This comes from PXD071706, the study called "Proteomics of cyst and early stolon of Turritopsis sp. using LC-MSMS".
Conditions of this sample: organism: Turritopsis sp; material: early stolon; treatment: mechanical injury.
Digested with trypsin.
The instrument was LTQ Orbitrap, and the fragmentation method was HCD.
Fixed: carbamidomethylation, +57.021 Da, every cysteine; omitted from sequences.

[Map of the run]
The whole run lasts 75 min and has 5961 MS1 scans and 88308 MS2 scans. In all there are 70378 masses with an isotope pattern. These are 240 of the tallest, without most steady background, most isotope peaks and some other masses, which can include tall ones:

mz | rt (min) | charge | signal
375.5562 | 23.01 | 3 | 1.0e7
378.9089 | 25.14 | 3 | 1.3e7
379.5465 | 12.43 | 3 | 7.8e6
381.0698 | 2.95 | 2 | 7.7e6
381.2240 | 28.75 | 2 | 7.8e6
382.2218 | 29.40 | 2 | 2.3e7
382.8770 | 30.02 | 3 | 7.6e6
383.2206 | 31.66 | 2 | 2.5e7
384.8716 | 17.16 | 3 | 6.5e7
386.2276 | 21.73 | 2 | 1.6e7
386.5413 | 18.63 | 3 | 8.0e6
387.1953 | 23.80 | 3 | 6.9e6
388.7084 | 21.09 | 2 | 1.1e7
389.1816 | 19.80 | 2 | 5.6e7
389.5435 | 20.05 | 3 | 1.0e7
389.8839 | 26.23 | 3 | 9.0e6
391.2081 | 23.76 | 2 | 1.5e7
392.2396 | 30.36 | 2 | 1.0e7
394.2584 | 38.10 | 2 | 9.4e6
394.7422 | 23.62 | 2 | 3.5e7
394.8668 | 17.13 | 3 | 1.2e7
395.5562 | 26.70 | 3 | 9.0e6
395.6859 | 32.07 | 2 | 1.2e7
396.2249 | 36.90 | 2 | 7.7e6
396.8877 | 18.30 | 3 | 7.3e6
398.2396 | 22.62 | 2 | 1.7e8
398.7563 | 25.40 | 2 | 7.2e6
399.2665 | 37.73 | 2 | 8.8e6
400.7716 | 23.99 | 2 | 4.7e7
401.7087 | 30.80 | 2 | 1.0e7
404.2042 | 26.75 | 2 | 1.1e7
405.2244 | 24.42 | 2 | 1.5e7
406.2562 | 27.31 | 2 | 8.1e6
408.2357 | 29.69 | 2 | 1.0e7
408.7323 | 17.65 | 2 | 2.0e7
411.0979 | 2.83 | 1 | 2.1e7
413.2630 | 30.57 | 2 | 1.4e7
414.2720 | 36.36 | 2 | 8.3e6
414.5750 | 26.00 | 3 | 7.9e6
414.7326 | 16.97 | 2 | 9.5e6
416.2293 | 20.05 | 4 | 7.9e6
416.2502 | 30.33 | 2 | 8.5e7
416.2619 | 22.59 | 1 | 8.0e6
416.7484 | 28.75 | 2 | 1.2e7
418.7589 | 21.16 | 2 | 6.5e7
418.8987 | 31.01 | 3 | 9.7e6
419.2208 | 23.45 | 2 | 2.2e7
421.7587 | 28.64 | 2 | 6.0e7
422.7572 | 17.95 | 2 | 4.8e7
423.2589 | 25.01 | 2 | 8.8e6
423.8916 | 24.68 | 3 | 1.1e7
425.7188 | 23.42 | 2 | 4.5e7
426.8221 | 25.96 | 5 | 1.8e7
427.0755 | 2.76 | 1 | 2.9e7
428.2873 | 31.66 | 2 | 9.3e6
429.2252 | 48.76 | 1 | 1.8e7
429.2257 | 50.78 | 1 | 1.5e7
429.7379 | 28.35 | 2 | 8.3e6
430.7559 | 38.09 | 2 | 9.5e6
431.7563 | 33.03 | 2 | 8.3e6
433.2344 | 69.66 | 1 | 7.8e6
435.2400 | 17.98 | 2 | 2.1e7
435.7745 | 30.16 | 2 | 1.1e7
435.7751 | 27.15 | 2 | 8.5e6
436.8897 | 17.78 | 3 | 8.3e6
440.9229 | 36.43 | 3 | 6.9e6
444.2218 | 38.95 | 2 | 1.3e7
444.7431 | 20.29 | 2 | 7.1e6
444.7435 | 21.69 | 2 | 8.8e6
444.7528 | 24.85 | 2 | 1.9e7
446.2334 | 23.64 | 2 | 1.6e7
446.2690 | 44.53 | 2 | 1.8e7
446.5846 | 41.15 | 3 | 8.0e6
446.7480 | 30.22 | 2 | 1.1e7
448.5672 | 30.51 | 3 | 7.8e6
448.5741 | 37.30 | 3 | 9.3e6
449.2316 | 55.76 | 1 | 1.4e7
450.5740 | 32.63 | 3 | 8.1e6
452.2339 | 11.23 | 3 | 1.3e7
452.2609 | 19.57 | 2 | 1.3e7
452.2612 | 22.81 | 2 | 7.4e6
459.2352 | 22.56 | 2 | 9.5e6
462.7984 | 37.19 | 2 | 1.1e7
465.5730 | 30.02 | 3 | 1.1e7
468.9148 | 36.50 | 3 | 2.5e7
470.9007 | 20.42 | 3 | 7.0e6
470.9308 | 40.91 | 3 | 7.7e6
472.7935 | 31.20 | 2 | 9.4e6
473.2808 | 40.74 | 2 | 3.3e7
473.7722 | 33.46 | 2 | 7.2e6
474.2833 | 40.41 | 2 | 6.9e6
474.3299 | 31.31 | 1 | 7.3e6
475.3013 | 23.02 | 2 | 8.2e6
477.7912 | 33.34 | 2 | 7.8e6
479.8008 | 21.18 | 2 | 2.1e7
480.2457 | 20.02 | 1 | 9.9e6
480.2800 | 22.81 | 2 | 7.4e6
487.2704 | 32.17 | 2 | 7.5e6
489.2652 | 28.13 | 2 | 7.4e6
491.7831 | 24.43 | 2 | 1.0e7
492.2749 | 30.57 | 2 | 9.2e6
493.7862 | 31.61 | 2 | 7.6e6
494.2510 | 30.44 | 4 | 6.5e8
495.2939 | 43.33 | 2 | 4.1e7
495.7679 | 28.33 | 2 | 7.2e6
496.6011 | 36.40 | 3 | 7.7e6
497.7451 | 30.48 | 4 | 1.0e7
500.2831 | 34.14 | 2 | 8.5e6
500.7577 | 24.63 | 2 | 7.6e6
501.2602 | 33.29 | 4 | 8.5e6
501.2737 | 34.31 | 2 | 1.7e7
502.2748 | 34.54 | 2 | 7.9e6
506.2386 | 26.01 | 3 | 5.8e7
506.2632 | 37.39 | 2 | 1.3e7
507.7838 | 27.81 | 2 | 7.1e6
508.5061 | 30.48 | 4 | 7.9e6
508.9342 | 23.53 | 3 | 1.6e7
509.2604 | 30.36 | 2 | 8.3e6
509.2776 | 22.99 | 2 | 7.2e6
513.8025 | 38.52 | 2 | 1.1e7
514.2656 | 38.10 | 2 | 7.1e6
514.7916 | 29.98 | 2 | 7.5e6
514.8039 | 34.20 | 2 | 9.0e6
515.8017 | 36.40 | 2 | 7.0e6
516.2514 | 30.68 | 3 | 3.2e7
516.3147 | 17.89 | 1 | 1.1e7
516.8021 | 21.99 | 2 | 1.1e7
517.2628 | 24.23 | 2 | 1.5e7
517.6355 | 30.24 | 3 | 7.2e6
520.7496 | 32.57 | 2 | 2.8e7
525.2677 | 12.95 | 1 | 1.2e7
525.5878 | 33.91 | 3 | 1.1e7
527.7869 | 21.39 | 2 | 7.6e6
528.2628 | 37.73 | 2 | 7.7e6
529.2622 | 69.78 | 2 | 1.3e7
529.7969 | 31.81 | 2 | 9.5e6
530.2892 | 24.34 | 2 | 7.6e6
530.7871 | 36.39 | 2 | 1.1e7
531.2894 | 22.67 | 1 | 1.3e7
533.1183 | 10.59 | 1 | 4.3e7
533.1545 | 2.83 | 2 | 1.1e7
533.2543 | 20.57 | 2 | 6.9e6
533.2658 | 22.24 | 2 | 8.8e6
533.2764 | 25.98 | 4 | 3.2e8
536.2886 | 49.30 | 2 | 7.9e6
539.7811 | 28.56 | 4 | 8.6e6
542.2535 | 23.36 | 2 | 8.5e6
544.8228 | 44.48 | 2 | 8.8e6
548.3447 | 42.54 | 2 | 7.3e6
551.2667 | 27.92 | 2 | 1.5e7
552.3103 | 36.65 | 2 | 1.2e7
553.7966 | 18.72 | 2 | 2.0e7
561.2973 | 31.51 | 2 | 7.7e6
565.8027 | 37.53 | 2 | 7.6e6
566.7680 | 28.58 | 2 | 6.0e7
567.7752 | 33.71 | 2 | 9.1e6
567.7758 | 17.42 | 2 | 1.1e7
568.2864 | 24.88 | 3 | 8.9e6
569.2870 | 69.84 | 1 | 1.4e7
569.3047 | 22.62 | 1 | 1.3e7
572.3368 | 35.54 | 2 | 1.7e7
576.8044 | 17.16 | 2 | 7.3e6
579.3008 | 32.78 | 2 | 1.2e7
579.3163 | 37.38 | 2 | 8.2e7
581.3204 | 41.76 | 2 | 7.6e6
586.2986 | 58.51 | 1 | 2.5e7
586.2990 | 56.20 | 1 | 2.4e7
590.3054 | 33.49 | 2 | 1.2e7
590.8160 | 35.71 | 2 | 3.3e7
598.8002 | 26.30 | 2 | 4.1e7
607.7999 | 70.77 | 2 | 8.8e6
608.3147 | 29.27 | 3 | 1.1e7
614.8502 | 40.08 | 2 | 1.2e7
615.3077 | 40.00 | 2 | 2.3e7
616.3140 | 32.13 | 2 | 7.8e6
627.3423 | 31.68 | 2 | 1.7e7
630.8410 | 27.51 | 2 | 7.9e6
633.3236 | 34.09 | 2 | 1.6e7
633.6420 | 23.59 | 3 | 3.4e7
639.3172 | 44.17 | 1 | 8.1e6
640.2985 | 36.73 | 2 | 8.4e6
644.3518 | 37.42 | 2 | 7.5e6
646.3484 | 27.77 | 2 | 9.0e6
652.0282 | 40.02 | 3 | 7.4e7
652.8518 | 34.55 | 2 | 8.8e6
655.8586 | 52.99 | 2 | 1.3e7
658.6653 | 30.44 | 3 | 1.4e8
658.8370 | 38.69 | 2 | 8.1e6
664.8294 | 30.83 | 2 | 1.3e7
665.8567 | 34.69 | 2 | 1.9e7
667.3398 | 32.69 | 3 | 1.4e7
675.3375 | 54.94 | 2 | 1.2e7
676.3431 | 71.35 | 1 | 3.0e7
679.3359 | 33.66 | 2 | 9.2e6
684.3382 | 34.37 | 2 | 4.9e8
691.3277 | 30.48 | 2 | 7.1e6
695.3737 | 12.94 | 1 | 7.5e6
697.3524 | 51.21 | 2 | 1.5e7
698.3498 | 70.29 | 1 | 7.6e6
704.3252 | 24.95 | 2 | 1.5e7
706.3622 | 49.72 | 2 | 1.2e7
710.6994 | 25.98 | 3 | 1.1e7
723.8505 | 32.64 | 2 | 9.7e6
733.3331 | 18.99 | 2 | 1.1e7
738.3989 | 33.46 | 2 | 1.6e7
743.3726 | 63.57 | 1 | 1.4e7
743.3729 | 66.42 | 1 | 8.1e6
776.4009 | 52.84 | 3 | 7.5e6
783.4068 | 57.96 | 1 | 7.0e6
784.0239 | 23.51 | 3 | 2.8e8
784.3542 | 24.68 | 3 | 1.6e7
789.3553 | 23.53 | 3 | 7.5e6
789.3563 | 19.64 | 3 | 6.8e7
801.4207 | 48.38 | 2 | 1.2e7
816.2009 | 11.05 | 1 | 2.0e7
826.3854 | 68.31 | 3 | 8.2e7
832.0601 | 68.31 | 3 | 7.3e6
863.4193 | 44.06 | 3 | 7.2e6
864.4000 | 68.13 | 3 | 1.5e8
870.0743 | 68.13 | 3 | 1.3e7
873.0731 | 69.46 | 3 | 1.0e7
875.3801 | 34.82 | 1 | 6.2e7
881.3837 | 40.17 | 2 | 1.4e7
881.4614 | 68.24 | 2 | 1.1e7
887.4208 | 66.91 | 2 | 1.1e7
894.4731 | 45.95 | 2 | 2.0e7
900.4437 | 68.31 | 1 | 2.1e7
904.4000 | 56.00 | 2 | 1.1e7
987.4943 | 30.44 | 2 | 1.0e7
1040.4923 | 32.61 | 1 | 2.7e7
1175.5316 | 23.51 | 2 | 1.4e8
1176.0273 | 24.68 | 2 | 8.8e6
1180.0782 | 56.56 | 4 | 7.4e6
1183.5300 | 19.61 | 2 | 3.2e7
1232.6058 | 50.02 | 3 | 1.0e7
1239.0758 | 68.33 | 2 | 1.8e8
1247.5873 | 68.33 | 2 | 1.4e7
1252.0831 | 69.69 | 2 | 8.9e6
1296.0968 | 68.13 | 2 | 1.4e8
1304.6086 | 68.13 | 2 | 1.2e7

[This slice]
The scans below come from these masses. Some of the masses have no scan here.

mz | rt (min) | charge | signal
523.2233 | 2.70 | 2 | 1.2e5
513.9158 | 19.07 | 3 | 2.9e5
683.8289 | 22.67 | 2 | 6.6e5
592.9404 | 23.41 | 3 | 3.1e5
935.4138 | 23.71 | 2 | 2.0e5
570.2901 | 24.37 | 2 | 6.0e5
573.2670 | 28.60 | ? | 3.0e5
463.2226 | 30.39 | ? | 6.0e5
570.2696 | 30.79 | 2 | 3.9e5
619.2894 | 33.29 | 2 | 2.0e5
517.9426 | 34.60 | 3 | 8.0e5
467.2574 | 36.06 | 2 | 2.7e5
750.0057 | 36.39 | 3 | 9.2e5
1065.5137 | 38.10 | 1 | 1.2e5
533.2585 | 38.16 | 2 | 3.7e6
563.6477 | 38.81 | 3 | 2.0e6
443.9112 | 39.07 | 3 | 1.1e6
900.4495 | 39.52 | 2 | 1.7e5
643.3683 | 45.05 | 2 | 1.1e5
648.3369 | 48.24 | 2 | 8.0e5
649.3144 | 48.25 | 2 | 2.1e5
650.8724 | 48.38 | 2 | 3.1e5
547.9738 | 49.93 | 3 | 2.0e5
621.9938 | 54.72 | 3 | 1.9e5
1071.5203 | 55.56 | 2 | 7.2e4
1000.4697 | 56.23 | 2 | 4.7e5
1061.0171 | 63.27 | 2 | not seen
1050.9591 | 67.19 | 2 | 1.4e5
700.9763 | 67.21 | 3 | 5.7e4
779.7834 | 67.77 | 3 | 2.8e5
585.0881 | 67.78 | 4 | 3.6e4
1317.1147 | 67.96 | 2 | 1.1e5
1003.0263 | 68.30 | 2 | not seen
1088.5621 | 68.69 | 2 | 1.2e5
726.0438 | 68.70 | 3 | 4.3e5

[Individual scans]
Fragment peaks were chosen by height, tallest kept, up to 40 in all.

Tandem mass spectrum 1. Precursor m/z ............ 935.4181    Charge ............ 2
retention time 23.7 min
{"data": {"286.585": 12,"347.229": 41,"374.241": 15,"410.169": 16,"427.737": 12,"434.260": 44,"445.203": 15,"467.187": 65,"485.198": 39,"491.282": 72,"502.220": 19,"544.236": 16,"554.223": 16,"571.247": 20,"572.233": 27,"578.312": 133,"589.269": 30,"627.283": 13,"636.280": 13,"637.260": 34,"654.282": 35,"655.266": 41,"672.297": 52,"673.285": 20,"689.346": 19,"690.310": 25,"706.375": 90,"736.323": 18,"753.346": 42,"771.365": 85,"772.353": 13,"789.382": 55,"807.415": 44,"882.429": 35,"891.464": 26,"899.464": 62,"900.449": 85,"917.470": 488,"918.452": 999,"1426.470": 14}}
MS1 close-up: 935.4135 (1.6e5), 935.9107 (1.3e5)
Likeliest peptide: ASGANGDGSMSQTQSGSTVK
Probability: 0.90
What each peak is: 347.23 [y3+], 434.26 [y4+], 491.28 [y5+], 578.31 [y6+], 706.38 [y7+], 807.42 [y8+], 689.35 [y7-NH3+], 917.47 [y9-H2O+], 918.45 [y9-NH3+], 445.20 [SQTQ internal]

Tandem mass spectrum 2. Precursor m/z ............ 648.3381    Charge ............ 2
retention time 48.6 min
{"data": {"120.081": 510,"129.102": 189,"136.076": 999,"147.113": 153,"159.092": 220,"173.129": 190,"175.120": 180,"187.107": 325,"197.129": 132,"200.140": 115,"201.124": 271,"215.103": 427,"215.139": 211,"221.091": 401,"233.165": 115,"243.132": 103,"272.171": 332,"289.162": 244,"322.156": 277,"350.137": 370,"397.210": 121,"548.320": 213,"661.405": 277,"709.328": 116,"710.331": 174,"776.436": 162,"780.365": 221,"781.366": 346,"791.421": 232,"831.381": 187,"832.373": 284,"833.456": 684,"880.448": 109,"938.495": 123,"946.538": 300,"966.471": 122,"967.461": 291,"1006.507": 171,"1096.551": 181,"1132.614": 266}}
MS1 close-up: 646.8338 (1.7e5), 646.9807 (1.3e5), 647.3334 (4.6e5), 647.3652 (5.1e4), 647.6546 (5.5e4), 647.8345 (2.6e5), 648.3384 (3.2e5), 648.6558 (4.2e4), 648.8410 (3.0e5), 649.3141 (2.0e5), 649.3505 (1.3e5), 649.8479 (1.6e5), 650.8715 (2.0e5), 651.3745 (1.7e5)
Likeliest peptide: YGELGDIYIPR
Probability: 0.99
What each peak is: 175.12 [y1+], 272.17 [y2+], 548.32 [y4+], 661.41 [y5+], 776.44 [y6+], 833.46 [y7+], 946.54 [y8+], 1132.61 [y10+], 221.09 [b2+], 350.14 [b3+], 1006.51 [b9-H2O+], 215.14 [EL-CO internal], 243.13 [EL internal], 136.08 [imm Y]

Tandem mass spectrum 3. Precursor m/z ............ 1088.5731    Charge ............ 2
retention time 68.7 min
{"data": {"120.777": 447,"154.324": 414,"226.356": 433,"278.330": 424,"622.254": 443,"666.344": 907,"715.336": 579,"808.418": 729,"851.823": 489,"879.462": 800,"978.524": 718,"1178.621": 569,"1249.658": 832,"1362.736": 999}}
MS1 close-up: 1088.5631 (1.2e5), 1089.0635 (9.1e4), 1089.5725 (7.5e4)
Likeliest peptide: SNAEALEVIAEAVAAAGYELGK
Probability: 0.90
What each peak is: 666.34 [y6+], 808.42 [y8+], 879.46 [y9+], 978.52 [y10+], 1178.62 [y12+], 1249.66 [y13+], 1362.74 [y14+], 715.34 [b7+]

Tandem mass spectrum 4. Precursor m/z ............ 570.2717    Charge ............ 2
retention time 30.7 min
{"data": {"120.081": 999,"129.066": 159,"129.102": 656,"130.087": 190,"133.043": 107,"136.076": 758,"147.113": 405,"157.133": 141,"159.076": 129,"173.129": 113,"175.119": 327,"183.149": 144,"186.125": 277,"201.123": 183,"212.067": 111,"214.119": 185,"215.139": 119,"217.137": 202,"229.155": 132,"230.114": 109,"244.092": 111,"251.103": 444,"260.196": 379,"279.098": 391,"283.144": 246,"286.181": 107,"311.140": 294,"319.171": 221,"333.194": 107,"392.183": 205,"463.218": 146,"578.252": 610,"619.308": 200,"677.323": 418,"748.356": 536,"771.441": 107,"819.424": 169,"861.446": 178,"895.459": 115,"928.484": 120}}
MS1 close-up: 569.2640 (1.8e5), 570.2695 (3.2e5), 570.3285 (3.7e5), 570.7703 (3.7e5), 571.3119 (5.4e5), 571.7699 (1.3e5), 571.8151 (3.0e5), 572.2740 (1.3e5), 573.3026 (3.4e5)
Likeliest peptide: DYLAVGSDSGR
Probability: 0.99
What each peak is: 175.12 [y1+], 319.17 [y3+], 578.25 [y6+], 677.32 [y7+], 748.36 [y8+], 861.45 [y9+], 279.10 [b2+], 392.18 [b3+], 463.22 [b4+], 619.31 [b6+], 251.10 [a2+], 136.08 [imm Y]

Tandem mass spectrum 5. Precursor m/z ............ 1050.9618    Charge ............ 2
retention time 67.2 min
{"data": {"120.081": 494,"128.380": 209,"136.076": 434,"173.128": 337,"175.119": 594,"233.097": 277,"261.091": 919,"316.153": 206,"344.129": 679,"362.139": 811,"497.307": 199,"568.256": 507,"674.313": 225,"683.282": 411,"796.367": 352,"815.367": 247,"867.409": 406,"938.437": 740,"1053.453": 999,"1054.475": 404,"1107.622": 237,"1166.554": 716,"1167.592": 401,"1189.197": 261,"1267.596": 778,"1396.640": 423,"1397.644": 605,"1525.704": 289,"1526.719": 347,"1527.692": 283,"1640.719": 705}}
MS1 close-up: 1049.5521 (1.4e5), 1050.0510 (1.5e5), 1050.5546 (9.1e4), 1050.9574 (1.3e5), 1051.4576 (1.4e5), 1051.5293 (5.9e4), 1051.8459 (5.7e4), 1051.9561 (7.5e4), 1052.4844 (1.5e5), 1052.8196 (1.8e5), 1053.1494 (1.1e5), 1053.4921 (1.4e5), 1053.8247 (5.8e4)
Likeliest peptide: METVDEETLDAALDFMDR
Probability: 0.99
What each peak is: 175.12 [y1+], 568.26 [y4+], 683.28 [y5+], 796.37 [y6+], 867.41 [y7+], 938.44 [y8+], 1166.55 [y10+], 1267.60 [y11+], 1396.64 [y12+], 1525.70 [y13+], 1640.72 [y14+], 261.09 [b2+], 362.14 [b3+], 344.13 [b3-H2O+], 233.10 [a2+], 316.15 [TVD internal], 120.08 [imm F], 1397.64 [y12+ iso1], 1526.72 [y13+ iso1]

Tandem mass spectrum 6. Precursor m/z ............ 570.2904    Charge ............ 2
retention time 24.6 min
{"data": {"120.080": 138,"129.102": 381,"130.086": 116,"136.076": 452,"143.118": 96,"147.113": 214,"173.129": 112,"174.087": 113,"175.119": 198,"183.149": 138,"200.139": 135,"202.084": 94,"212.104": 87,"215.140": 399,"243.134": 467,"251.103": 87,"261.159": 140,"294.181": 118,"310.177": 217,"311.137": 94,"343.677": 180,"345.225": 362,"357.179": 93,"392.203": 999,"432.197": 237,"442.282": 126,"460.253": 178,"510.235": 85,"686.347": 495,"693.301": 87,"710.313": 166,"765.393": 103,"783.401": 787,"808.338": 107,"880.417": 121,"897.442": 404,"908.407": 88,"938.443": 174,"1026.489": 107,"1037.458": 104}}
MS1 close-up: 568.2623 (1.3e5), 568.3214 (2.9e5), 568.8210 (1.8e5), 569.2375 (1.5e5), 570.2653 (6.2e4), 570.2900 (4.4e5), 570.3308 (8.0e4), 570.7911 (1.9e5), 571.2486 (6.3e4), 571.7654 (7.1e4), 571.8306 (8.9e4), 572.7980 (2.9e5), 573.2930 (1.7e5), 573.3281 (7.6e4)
Likeliest peptide: IENPPEN[Deamidated]GIR
Probability: 0.99
What each peak is: 175.12 [y1+], 345.23 [y3+], 460.25 [y4+], 686.35 [y6+], 343.68 [y6++], 783.40 [y7+], 392.20 [y7++], 897.44 [y8+], 1026.49 [y9+], 243.13 [b2+], 357.18 [b3+], 765.39 [y7-H2O+], 880.42 [y8-NH3+], 215.14 [a2+], 212.10 [NP internal]

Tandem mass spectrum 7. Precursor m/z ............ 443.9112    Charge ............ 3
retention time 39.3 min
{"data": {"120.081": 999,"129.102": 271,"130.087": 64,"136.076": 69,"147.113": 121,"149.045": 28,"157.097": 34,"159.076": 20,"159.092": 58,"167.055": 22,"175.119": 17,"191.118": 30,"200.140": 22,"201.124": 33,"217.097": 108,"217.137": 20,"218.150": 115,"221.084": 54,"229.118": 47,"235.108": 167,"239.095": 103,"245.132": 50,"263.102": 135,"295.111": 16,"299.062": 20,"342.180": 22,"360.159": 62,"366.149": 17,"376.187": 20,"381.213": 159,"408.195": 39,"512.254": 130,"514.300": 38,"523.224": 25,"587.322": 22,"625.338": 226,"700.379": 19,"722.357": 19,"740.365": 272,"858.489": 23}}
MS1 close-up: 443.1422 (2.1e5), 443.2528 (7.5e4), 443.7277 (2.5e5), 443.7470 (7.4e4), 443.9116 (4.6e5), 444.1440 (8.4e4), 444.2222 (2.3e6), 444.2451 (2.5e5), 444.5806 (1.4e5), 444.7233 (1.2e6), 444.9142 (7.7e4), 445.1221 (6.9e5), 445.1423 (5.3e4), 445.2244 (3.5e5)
Likeliest peptide: GVSDLAQHYLVK
Probability: 0.90
What each peak is: 147.11 [y1+], 858.49 [y7+], 587.32 [y10++], 157.10 [b2+], 130.09 [y1-NH3+], 129.10 [a2+], 136.08 [imm Y]

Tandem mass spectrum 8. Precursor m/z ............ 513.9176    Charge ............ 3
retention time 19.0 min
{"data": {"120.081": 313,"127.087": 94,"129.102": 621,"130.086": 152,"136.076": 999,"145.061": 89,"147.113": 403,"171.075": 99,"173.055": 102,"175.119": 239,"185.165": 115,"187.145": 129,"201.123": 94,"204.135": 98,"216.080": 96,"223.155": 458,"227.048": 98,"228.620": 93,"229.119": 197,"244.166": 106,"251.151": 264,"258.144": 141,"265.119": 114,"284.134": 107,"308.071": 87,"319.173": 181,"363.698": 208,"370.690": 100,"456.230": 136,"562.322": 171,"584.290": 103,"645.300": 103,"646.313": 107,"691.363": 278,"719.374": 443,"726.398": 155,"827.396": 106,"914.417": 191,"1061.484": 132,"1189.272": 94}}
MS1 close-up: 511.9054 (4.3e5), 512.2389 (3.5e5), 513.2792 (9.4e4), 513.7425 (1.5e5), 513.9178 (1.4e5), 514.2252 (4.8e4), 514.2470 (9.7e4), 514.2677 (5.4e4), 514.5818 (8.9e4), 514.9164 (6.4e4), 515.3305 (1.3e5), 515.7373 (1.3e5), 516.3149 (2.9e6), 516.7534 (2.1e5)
Likeliest peptide: HIVEFSQDQHGSR
Probability: 0.99
What each peak is: 175.12 [y1+], 319.17 [y3+], 456.23 [y4+], 228.62 [y4++], 584.29 [y5+], 914.42 [y8+], 1061.48 [y9+], 645.30 [y11++], 251.15 [b2+], 284.13 [y5-NH3++], 223.16 [a2+], 120.08 [imm F]

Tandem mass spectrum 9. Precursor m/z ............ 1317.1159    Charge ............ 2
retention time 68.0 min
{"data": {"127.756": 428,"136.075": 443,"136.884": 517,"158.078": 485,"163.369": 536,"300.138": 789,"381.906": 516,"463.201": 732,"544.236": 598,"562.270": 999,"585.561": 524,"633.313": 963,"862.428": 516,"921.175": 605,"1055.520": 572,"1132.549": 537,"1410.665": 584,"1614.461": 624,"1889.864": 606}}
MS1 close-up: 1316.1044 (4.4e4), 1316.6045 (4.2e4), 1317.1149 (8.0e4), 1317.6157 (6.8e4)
Likeliest peptide: [Delta:H(2)C(2)]-LCYVALDFEQEMQTAASSSSLEK
Probability: 0.40
Alternatives: other (confidence 0.60)
What each peak is: 300.14 [b2+], 463.20 [b3+], 562.27 [b4+], 633.31 [b5+], 862.43 [y9-NH3+], 136.08 [imm Y]

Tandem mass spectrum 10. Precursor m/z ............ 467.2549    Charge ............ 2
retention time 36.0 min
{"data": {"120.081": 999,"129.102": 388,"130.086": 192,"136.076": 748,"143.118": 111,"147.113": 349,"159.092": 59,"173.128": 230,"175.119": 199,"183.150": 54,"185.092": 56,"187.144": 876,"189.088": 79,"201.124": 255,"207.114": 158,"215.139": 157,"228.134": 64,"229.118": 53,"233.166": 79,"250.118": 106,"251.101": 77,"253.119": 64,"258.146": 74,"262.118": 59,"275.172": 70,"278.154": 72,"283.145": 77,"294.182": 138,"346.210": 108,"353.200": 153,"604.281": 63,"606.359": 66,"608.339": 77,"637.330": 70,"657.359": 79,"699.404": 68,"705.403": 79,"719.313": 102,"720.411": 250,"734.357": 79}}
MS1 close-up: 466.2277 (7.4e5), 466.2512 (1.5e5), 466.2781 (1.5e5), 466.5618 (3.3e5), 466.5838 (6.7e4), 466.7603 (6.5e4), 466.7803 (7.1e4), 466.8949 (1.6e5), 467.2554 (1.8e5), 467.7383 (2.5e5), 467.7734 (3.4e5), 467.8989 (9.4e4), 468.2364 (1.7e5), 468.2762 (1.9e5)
Likeliest peptide: none found

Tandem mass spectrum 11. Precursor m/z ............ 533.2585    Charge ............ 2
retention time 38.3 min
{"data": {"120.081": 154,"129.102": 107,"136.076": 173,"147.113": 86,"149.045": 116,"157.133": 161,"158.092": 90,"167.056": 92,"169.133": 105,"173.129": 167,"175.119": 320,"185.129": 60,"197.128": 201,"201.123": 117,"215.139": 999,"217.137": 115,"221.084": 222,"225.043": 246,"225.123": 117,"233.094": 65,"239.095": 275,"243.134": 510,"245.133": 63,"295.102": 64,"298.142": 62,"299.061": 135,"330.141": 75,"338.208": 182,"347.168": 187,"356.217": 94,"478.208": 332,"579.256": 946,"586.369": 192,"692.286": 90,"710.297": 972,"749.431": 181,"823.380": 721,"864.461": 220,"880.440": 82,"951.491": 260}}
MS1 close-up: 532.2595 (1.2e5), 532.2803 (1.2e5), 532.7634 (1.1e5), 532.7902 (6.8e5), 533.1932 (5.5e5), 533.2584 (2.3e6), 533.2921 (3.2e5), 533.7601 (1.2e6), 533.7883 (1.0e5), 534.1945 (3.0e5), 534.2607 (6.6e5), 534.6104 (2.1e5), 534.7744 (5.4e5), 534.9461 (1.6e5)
Likeliest peptide: ELLMTMGDR
Probability: 0.99
What each peak is: 175.12 [y1+], 347.17 [y3+], 478.21 [y4+], 579.26 [y5+], 710.30 [y6+], 823.38 [y7+], 243.13 [b2+], 356.22 [b3+], 158.09 [y1-NH3+], 330.14 [y3-NH3+], 692.29 [y6-H2O+], 225.12 [b2-H2O+], 338.21 [b3-H2O+], 215.14 [a2+], 217.14 [LM-CO internal], 233.09 [MT internal], 245.13 [LM internal]

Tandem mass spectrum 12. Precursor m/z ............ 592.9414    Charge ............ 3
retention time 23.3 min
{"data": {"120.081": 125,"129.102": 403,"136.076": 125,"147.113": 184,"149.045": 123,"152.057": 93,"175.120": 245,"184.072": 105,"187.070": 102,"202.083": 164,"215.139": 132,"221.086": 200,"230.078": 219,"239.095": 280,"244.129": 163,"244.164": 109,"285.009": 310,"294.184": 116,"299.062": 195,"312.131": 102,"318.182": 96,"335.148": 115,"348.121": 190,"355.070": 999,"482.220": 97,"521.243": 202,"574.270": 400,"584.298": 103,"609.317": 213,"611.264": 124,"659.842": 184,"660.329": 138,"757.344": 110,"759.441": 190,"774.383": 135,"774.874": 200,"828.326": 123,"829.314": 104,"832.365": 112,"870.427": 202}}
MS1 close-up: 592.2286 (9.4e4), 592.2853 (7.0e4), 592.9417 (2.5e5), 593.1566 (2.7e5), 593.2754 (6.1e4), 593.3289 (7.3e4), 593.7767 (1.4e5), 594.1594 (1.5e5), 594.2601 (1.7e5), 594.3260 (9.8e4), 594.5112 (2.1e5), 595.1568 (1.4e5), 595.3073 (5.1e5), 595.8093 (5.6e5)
Likeliest peptide: NDGGDTPLHLACAHGNK
Probability: 0.90
What each peak is: 147.11 [y1+], 318.18 [y3+], 757.34 [y7+], 870.43 [y8+], 609.32 [y11++], 659.84 [y12++], 774.38 [y15++], 230.08 [b2+], 129.10 [y1-H2O+], 244.13 [y2-NH3+], 335.15 [y6-NH3++], 202.08 [a2+], 482.22 [HLAC internal]

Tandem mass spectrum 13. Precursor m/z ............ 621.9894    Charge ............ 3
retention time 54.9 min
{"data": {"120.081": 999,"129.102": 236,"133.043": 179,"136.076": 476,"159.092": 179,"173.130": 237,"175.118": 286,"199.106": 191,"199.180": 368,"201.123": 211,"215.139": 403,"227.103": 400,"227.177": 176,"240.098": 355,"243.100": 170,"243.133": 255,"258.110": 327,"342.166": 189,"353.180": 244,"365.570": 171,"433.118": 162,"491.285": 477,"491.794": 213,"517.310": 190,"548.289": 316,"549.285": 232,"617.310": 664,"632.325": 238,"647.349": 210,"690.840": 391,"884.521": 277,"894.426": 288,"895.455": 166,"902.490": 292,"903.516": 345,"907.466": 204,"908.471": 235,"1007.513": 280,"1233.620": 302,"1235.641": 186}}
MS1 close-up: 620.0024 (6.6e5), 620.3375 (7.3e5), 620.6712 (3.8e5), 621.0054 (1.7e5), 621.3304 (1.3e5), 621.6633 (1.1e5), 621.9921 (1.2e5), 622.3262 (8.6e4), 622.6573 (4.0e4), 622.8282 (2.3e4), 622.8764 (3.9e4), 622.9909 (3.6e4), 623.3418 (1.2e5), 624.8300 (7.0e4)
Likeliest peptide: EQIIFPEIDFDKVDR
Probability: 0.99
What each peak is: 175.12 [y1+], 517.31 [y4+], 632.33 [y5+], 894.43 [y7+], 1007.51 [y8+], 1233.62 [y10+], 617.31 [y10++], 690.84 [y11++], 258.11 [b2+], 240.10 [b2-H2O+], 353.18 [b3-H2O+], 120.08 [imm F]

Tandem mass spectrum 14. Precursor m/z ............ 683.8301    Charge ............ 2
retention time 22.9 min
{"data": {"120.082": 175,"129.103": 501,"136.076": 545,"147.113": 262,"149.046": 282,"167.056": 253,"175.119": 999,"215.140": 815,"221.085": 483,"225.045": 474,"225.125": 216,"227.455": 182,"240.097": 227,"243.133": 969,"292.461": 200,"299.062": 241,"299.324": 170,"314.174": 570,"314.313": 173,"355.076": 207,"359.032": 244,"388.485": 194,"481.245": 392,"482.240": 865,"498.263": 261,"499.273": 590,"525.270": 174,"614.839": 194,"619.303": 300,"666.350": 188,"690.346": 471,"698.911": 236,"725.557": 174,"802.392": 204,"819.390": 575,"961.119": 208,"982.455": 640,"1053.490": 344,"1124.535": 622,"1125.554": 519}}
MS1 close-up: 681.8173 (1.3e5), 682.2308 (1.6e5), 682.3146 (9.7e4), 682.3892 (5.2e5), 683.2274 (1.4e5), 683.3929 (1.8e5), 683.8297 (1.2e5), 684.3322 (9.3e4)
Likeliest peptide: LEAAYEASQQEK
Probability: 0.99
What each peak is: 147.11 [y1+], 619.30 [y5+], 690.35 [y6+], 819.39 [y7+], 982.46 [y8+], 1053.49 [y9+], 1124.54 [y10+], 243.13 [b2+], 314.17 [b3+], 129.10 [y1-H2O+], 225.13 [b2-H2O+], 215.14 [a2+], 136.08 [imm Y]

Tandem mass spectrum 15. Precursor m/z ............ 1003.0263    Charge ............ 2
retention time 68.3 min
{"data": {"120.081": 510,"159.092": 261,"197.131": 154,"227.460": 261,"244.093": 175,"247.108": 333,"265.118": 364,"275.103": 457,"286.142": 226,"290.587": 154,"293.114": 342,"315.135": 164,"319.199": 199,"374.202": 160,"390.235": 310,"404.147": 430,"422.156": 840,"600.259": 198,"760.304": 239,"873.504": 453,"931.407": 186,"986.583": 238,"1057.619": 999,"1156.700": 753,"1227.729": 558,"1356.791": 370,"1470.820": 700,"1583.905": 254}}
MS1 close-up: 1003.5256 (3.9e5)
Likeliest peptide: EYEINEAVALLQELATAK
Probability: 0.99
What each peak is: 319.20 [y3+], 390.24 [y4+], 873.50 [y8+], 986.58 [y9+], 1057.62 [y10+], 1156.70 [y11+], 1227.73 [y12+], 1356.79 [y13+], 1470.82 [y14+], 1583.91 [y15+], 293.11 [b2+], 422.16 [b3+], 275.10 [b2-H2O+], 404.15 [b3-H2O+], 931.41 [b8-NH3+], 265.12 [a2+], 244.09 [NE internal]

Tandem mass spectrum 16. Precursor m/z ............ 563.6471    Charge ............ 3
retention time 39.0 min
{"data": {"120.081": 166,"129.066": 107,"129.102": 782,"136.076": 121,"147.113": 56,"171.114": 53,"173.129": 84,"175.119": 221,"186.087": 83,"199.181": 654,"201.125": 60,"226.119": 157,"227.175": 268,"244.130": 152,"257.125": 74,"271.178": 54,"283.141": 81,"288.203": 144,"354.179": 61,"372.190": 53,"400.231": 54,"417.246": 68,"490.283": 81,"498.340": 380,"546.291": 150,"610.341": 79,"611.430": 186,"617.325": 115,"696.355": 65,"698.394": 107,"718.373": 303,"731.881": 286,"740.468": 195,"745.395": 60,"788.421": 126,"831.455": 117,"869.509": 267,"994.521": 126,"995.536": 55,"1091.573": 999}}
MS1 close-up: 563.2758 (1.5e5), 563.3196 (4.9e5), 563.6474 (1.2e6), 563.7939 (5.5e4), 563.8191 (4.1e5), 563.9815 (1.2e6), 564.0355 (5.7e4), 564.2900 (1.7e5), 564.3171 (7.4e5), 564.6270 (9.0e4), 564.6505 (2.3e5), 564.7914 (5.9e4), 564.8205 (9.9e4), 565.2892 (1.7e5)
Likeliest peptide: unassigned

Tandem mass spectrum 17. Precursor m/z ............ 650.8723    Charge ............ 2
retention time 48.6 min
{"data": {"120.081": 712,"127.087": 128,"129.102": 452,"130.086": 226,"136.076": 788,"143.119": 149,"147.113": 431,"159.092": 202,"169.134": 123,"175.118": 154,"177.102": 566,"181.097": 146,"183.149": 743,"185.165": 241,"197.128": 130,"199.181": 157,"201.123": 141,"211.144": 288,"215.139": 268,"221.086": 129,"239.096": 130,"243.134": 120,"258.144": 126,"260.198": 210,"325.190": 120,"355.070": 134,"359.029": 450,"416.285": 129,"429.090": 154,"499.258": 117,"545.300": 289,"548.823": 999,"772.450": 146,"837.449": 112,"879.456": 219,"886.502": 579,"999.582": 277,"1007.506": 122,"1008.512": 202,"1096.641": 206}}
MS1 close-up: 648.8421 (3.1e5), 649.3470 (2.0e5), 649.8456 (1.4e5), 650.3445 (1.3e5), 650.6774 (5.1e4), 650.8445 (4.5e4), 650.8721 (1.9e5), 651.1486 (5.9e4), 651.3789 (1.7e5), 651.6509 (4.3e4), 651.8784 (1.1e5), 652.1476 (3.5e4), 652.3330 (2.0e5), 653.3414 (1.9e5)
Likeliest peptide: GFPLNNEIGVLK
Probability: 0.99
What each peak is: 147.11 [y1+], 260.20 [y2+], 416.29 [y4+], 772.45 [y7+], 886.50 [y8+], 999.58 [y9+], 1096.64 [y10+], 548.82 [y10++], 129.10 [y1-H2O+], 130.09 [y1-NH3+], 177.10 [a2+], 183.15 [PL-CO internal], 211.14 [PL internal], 215.14 [EI-CO internal], 243.13 [EI internal], 325.19 [PLN internal], 120.08 [imm F]

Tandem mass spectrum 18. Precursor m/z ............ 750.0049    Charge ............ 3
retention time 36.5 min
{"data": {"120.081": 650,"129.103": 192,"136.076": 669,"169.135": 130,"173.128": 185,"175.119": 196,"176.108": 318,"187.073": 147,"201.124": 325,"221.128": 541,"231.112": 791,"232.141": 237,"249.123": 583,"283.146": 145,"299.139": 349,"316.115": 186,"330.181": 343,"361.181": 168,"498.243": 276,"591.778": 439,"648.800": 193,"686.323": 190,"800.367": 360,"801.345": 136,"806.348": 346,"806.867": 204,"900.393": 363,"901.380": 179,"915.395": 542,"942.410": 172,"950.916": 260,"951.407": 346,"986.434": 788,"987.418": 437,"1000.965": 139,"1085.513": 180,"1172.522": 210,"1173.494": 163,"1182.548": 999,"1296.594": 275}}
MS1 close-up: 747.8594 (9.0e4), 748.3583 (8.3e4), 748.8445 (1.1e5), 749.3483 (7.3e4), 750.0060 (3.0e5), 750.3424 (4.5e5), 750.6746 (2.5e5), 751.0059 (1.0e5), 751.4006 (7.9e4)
Likeliest peptide: FTVTGMGEENPVADNSTHEGR
Probability: 0.99
What each peak is: 175.12 [y1+], 232.14 [y2+], 361.18 [y3+], 498.24 [y4+], 686.32 [y6+], 800.37 [y7+], 915.40 [y8+], 986.43 [y9+], 1085.51 [y10+], 1182.55 [y11+], 591.78 [y11++], 1296.59 [y12+], 648.80 [y12++], 806.35 [y15++], 900.39 [y17++], 950.92 [y18++], 249.12 [b2+], 942.41 [y18-NH3++], 231.11 [b2-H2O+], 330.18 [b3-H2O+], 221.13 [a2+], 173.13 [TV-CO internal], 187.07 [GE internal], 201.12 [TV internal], 316.12 [GEE internal], 120.08 [imm F]

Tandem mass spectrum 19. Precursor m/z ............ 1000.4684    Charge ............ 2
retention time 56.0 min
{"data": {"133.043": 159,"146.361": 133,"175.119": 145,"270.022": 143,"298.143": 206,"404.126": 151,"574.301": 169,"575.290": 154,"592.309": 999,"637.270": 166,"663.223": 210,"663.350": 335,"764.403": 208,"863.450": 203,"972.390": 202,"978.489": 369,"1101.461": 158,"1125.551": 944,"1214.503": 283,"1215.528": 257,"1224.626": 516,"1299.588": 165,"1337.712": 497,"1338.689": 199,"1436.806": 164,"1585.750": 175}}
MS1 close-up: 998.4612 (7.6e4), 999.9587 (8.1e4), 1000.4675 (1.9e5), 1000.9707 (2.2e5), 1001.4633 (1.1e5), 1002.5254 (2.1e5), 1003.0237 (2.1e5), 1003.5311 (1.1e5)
Likeliest peptide: GADCCVLVFDVTAPNSFK
Probability: 0.99
What each peak is: 592.31 [y5+], 663.35 [y6+], 764.40 [y7+], 863.45 [y8+], 978.49 [y9+], 1125.55 [y10+], 1224.63 [y11+], 1337.71 [y12+], 1436.81 [y13+], 404.13 [b4+], 663.22 [b6+], 574.30 [y5-H2O+], 575.29 [y5-NH3+], 133.04 [imm C(cam)]

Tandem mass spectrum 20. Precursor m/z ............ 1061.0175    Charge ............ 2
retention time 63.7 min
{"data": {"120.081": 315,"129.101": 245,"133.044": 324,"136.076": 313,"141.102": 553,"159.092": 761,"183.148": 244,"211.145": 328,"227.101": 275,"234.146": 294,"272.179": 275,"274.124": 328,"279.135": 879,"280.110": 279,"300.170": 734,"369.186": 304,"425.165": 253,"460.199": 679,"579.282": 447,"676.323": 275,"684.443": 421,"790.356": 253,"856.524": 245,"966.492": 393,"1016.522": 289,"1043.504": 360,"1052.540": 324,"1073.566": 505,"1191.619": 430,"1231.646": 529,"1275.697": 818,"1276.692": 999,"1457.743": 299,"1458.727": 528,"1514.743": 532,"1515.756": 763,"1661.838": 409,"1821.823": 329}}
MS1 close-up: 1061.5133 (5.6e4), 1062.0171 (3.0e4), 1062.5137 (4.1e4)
Likeliest peptide: IWCFGPEGTGPNLMIDVSK
Probability: 0.85
Alternatives: other (confidence 0.15)
What each peak is: 234.15 [y2+], 1073.57 [y10+], 1231.65 [y12+], 1457.74 [y14+], 1514.74 [y15+], 1661.84 [y16+], 1821.82 [y17+], 300.17 [b2+], 460.20 [b3+], 129.10 [y1-H2O+], 272.18 [a2+], 120.08 [imm F], 133.04 [imm C(cam)], 159.09 [imm W], 1515.76 [y15+ iso1]

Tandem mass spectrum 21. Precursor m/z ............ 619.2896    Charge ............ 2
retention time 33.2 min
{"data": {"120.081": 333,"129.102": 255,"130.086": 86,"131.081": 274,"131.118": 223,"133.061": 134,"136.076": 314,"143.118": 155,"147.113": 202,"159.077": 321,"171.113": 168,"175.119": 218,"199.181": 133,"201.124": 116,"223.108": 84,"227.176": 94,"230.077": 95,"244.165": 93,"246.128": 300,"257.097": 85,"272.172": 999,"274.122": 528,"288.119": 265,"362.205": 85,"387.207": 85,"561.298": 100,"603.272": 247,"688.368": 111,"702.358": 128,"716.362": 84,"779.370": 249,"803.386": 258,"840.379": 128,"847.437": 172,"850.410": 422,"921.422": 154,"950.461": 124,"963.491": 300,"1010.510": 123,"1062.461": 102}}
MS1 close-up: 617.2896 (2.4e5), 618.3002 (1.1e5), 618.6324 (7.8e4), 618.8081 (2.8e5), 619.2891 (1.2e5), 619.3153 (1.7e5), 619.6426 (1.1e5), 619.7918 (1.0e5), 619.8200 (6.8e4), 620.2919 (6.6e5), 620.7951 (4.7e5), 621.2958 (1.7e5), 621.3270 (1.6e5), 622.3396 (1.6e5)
Likeliest peptide: SAEFSISEDPR
Probability: 0.99
What each peak is: 175.12 [y1+], 272.17 [y2+], 603.27 [y5+], 716.36 [y6+], 803.39 [y7+], 950.46 [y8+], 159.08 [b2+], 288.12 [b3+], 1062.46 [y9-NH3+], 131.08 [a2+], 120.08 [imm F]

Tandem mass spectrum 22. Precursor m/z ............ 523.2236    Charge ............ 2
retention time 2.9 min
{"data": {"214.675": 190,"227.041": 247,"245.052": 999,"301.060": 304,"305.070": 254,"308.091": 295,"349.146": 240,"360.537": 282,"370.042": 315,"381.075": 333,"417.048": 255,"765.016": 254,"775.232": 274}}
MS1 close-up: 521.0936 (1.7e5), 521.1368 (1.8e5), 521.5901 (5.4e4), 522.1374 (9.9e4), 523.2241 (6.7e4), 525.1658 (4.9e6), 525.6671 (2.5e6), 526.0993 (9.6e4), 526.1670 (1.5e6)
Likeliest peptide: no peptide assigned

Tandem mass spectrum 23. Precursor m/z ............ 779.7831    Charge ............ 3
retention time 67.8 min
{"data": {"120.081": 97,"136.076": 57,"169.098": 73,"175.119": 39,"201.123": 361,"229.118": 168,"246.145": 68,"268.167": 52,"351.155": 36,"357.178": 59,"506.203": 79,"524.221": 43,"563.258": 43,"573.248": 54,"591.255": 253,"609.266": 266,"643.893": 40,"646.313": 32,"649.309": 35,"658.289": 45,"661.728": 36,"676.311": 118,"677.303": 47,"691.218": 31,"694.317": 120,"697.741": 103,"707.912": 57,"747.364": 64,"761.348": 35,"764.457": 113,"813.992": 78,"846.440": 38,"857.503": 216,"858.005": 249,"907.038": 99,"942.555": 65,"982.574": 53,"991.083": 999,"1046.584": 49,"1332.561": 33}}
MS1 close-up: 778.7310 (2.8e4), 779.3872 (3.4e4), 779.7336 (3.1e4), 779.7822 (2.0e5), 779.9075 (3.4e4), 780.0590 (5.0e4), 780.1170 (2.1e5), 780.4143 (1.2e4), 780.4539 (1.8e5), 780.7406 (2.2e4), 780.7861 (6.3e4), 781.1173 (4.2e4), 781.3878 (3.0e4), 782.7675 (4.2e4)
Likeliest peptide: DLQPAVSVLQLFLSSPRPTLR
Probability: 0.99
What each peak is: 175.12 [y1+], 707.91 [y12++], 764.46 [y13++], 813.99 [y14++], 857.50 [y15++], 907.04 [y16++], 942.56 [y17++], 991.08 [y18++], 229.12 [b2+], 357.18 [b3+], 982.57 [y18-NH3++], 201.12 [a2+], 169.10 [PA internal], 268.17 [PAV internal], 120.08 [imm F], 858.01 [y15++ iso1]

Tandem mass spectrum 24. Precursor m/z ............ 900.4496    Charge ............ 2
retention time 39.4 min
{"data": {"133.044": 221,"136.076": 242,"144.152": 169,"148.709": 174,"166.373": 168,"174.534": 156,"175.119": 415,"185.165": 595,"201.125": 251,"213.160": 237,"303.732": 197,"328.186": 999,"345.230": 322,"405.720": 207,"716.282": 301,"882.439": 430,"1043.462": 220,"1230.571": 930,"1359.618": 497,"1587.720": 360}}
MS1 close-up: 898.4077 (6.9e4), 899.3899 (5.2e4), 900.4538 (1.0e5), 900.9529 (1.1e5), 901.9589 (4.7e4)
Likeliest peptide: IVDLEGDNEEQNVGIR
Probability: 0.90
What each peak is: 175.12 [y1+], 345.23 [y3+], 1230.57 [y11+], 1359.62 [y12+], 1587.72 [y14+], 213.16 [b2+], 328.19 [b3+], 185.17 [a2+]

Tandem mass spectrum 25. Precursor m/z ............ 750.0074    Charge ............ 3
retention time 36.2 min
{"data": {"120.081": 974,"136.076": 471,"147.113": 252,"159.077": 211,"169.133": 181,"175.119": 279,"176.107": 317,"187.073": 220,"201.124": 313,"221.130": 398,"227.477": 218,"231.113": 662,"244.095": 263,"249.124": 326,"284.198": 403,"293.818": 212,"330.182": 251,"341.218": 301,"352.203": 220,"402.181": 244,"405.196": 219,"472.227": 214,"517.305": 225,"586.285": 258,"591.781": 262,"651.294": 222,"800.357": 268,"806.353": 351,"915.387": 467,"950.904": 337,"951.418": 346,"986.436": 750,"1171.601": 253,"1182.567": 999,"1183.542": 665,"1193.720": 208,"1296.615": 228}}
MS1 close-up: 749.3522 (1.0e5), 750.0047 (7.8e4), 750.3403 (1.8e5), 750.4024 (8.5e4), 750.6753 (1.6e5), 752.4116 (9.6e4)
The same precursor as scan 18 and at about the same time. Recurring here: that scan's y7+, y8+, y9+, y11+, y11++, y12+, y15++ and y18++.
Likeliest peptide: FTVTGMGEENPVADNSTHEGR
Probability: 0.90
What each peak is: 175.12 [y1+], 800.36 [y7+], 915.39 [y8+], 986.44 [y9+], 1182.57 [y11+], 591.78 [y11++], 1296.62 [y12+], 806.35 [y15++], 950.90 [y18++], 249.12 [b2+], 231.11 [b2-H2O+], 330.18 [b3-H2O+], 221.13 [a2+], 159.08 [TG internal], 187.07 [GE internal], 201.12 [TV internal], 244.10 [EN internal], 120.08 [imm F]

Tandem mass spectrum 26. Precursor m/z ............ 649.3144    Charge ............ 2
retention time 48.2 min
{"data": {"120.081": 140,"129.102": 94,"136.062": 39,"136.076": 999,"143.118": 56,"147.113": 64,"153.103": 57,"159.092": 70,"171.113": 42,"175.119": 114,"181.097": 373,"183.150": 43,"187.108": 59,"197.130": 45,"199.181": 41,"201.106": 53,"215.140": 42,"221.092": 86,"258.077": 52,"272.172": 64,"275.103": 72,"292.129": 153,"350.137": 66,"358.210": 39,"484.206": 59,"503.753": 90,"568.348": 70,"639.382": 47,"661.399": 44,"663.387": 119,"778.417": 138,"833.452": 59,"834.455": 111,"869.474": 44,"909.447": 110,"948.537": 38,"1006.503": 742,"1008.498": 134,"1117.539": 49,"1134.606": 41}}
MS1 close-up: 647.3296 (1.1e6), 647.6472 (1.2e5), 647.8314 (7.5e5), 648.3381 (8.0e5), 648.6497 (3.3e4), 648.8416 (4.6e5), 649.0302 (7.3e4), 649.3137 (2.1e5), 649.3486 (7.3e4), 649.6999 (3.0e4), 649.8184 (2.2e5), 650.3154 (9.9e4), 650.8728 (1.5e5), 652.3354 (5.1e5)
Likeliest peptide: YQPMDEVLFR
Probability: 0.99
What each peak is: 175.12 [y1+], 663.39 [y5+], 778.42 [y6+], 909.45 [y7+], 1006.50 [y8+], 503.75 [y8++], 292.13 [b2+], 1117.54 [y9-NH3+], 275.10 [b2-NH3+], 120.08 [imm F], 136.08 [imm Y]

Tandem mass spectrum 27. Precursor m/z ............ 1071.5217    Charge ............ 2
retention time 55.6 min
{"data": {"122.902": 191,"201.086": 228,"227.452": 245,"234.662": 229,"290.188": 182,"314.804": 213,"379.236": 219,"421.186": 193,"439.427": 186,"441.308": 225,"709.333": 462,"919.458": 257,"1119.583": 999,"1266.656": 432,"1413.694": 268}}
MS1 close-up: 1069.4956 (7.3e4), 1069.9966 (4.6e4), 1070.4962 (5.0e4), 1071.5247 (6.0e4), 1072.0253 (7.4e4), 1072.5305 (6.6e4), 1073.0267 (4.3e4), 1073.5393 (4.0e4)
Likeliest peptide: EAVEGQDFFPLTVNYQER
Probability: 0.90
What each peak is: 709.33 [y5+], 1119.58 [y9+], 1266.66 [y10+], 1413.69 [y11+], 201.09 [b2+]

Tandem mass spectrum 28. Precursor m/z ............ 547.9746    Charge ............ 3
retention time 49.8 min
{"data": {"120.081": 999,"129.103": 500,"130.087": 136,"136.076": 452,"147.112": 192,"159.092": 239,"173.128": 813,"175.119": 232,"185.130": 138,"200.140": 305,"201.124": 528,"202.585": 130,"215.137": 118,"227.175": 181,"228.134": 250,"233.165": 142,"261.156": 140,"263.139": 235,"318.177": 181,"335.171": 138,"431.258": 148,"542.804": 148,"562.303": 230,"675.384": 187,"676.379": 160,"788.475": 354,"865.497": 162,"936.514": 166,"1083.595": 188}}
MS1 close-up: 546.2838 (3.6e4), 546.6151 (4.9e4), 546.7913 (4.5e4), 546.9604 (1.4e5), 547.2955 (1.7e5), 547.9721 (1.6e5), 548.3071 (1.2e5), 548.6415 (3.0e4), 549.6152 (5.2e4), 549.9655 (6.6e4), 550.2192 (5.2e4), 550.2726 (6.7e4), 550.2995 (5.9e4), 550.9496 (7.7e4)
Likeliest peptide: NLTNPNTVIIMIGNK
Probability: 0.99
What each peak is: 147.11 [y1+], 261.16 [y2+], 318.18 [y3+], 431.26 [y4+], 562.30 [y5+], 675.38 [y6+], 788.48 [y7+], 228.13 [b2+], 129.10 [y1-H2O+], 130.09 [y1-NH3+], 200.14 [a2+]

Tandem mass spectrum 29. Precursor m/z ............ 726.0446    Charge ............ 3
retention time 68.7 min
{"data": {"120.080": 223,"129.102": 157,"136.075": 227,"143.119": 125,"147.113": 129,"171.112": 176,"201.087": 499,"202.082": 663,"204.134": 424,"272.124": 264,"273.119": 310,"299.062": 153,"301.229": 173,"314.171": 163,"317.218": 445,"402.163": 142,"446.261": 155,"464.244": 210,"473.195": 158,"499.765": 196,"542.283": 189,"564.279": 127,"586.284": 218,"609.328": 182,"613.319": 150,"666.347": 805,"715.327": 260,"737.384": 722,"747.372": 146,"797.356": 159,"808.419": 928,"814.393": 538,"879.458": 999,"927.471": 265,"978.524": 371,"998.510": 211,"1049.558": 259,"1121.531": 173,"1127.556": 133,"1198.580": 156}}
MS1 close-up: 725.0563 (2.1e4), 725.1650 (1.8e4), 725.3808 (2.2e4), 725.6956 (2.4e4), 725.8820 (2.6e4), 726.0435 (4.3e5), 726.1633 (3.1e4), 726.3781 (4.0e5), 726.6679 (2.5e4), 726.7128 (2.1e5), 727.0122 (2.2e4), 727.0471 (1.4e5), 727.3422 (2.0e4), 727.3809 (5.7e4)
Same neutral mass as scan 3, in a different charge state and at about the same time. The peaks in common include that scan's b7+, y6+, y8+, y9+ and y10+.
Likeliest peptide: SNAEALEVIAEAVAAAGYELGK
Probability: 0.99
What each peak is: 147.11 [y1+], 204.13 [y2+], 317.22 [y3+], 446.26 [y4+], 609.33 [y5+], 666.35 [y6+], 737.38 [y7+], 808.42 [y8+], 879.46 [y9+], 978.52 [y10+], 1049.56 [y11+], 202.08 [b2+], 273.12 [b3+], 402.16 [b4+], 473.20 [b5+], 586.28 [b6+], 715.33 [b7+], 814.39 [b8+], 927.47 [b9+], 998.51 [b10+], 1127.56 [b11+], 129.10 [y1-H2O+], 143.12 [AV-CO internal], 171.11 [AV internal], 201.09 [AE internal], 272.12 [AEA internal], 314.17 [EAL internal], 136.08 [imm Y]

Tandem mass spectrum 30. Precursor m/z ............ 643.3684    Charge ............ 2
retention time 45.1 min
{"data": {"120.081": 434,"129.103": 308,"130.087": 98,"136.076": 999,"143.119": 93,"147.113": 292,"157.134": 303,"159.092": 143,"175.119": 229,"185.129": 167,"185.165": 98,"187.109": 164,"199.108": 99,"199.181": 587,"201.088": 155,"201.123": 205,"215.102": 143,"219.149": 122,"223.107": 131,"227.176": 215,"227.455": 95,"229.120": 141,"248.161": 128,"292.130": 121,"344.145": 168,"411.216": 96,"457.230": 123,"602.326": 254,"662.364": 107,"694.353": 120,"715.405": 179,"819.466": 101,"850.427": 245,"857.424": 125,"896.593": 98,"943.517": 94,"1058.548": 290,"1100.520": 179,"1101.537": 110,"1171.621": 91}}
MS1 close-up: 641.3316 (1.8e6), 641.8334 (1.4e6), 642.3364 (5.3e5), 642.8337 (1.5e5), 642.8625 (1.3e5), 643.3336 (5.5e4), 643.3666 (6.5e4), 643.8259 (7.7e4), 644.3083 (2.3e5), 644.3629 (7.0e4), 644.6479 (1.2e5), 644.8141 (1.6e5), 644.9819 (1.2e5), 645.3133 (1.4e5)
Likeliest peptide: LLDDLINQNVK via the M+1 peak
Probability: 0.99
What each peak is: 147.11 [y1+], 602.33 [y5+], 715.41 [y6+], 943.52 [y8+], 1058.55 [y9+], 1171.62 [y10+], 227.18 [b2+], 457.23 [b4+], 129.10 [y1-H2O+], 130.09 [y1-NH3+], 199.18 [a2+], 344.15 [LDD internal]

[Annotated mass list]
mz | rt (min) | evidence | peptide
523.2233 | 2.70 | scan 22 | unknown
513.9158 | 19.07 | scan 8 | HIVEFSQDQHGSR
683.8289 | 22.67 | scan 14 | LEAAYEASQQEK
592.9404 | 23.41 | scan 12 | NDGGDTPLHLACAHGNK
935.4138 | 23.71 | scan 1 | ASGANGDGSMSQTQSGSTVK
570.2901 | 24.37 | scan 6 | IENPPEN[Deamidated]GIR
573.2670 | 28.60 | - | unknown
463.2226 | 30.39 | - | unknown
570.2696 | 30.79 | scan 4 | DYLAVGSDSGR
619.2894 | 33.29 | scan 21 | SAEFSISEDPR
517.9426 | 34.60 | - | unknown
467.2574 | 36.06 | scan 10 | unknown
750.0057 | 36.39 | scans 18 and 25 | FTVTGMGEENPVADNSTHEGR
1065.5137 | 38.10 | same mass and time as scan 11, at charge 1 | ELLMTMGDR
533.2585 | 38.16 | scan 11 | ELLMTMGDR
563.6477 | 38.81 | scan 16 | unknown
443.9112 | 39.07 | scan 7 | GVSDLAQHYLVK
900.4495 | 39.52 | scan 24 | IVDLEGDNEEQNVGIR
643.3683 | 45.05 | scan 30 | LLDDLINQNVK via the M+1 peak
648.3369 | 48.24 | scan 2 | YGELGDIYIPR
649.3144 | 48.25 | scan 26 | YQPMDEVLFR
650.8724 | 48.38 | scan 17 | GFPLNNEIGVLK
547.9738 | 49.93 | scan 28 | NLTNPNTVIIMIGNK
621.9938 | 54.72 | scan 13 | EQIIFPEIDFDKVDR
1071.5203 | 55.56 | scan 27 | EAVEGQDFFPLTVNYQER
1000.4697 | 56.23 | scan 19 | GADCCVLVFDVTAPNSFK
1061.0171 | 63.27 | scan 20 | IWCFGPEGTGPNLMIDVSK
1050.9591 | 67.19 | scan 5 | METVDEETLDAALDFMDR
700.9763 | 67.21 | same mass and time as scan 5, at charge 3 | METVDEETLDAALDFMDR
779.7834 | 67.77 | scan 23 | DLQPAVSVLQLFLSSPRPTLR
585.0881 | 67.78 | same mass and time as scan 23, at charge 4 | DLQPAVSVLQLFLSSPRPTLR
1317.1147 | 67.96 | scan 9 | [Delta:H(2)C(2)]-LCYVALDFEQEMQTAASSSSLEK (only a guess)
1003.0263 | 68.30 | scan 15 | EYEINEAVALLQELATAK
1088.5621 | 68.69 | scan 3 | SNAEALEVIAEAVAAAGYELGK
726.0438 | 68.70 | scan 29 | SNAEALEVIAEAVAAAGYELGK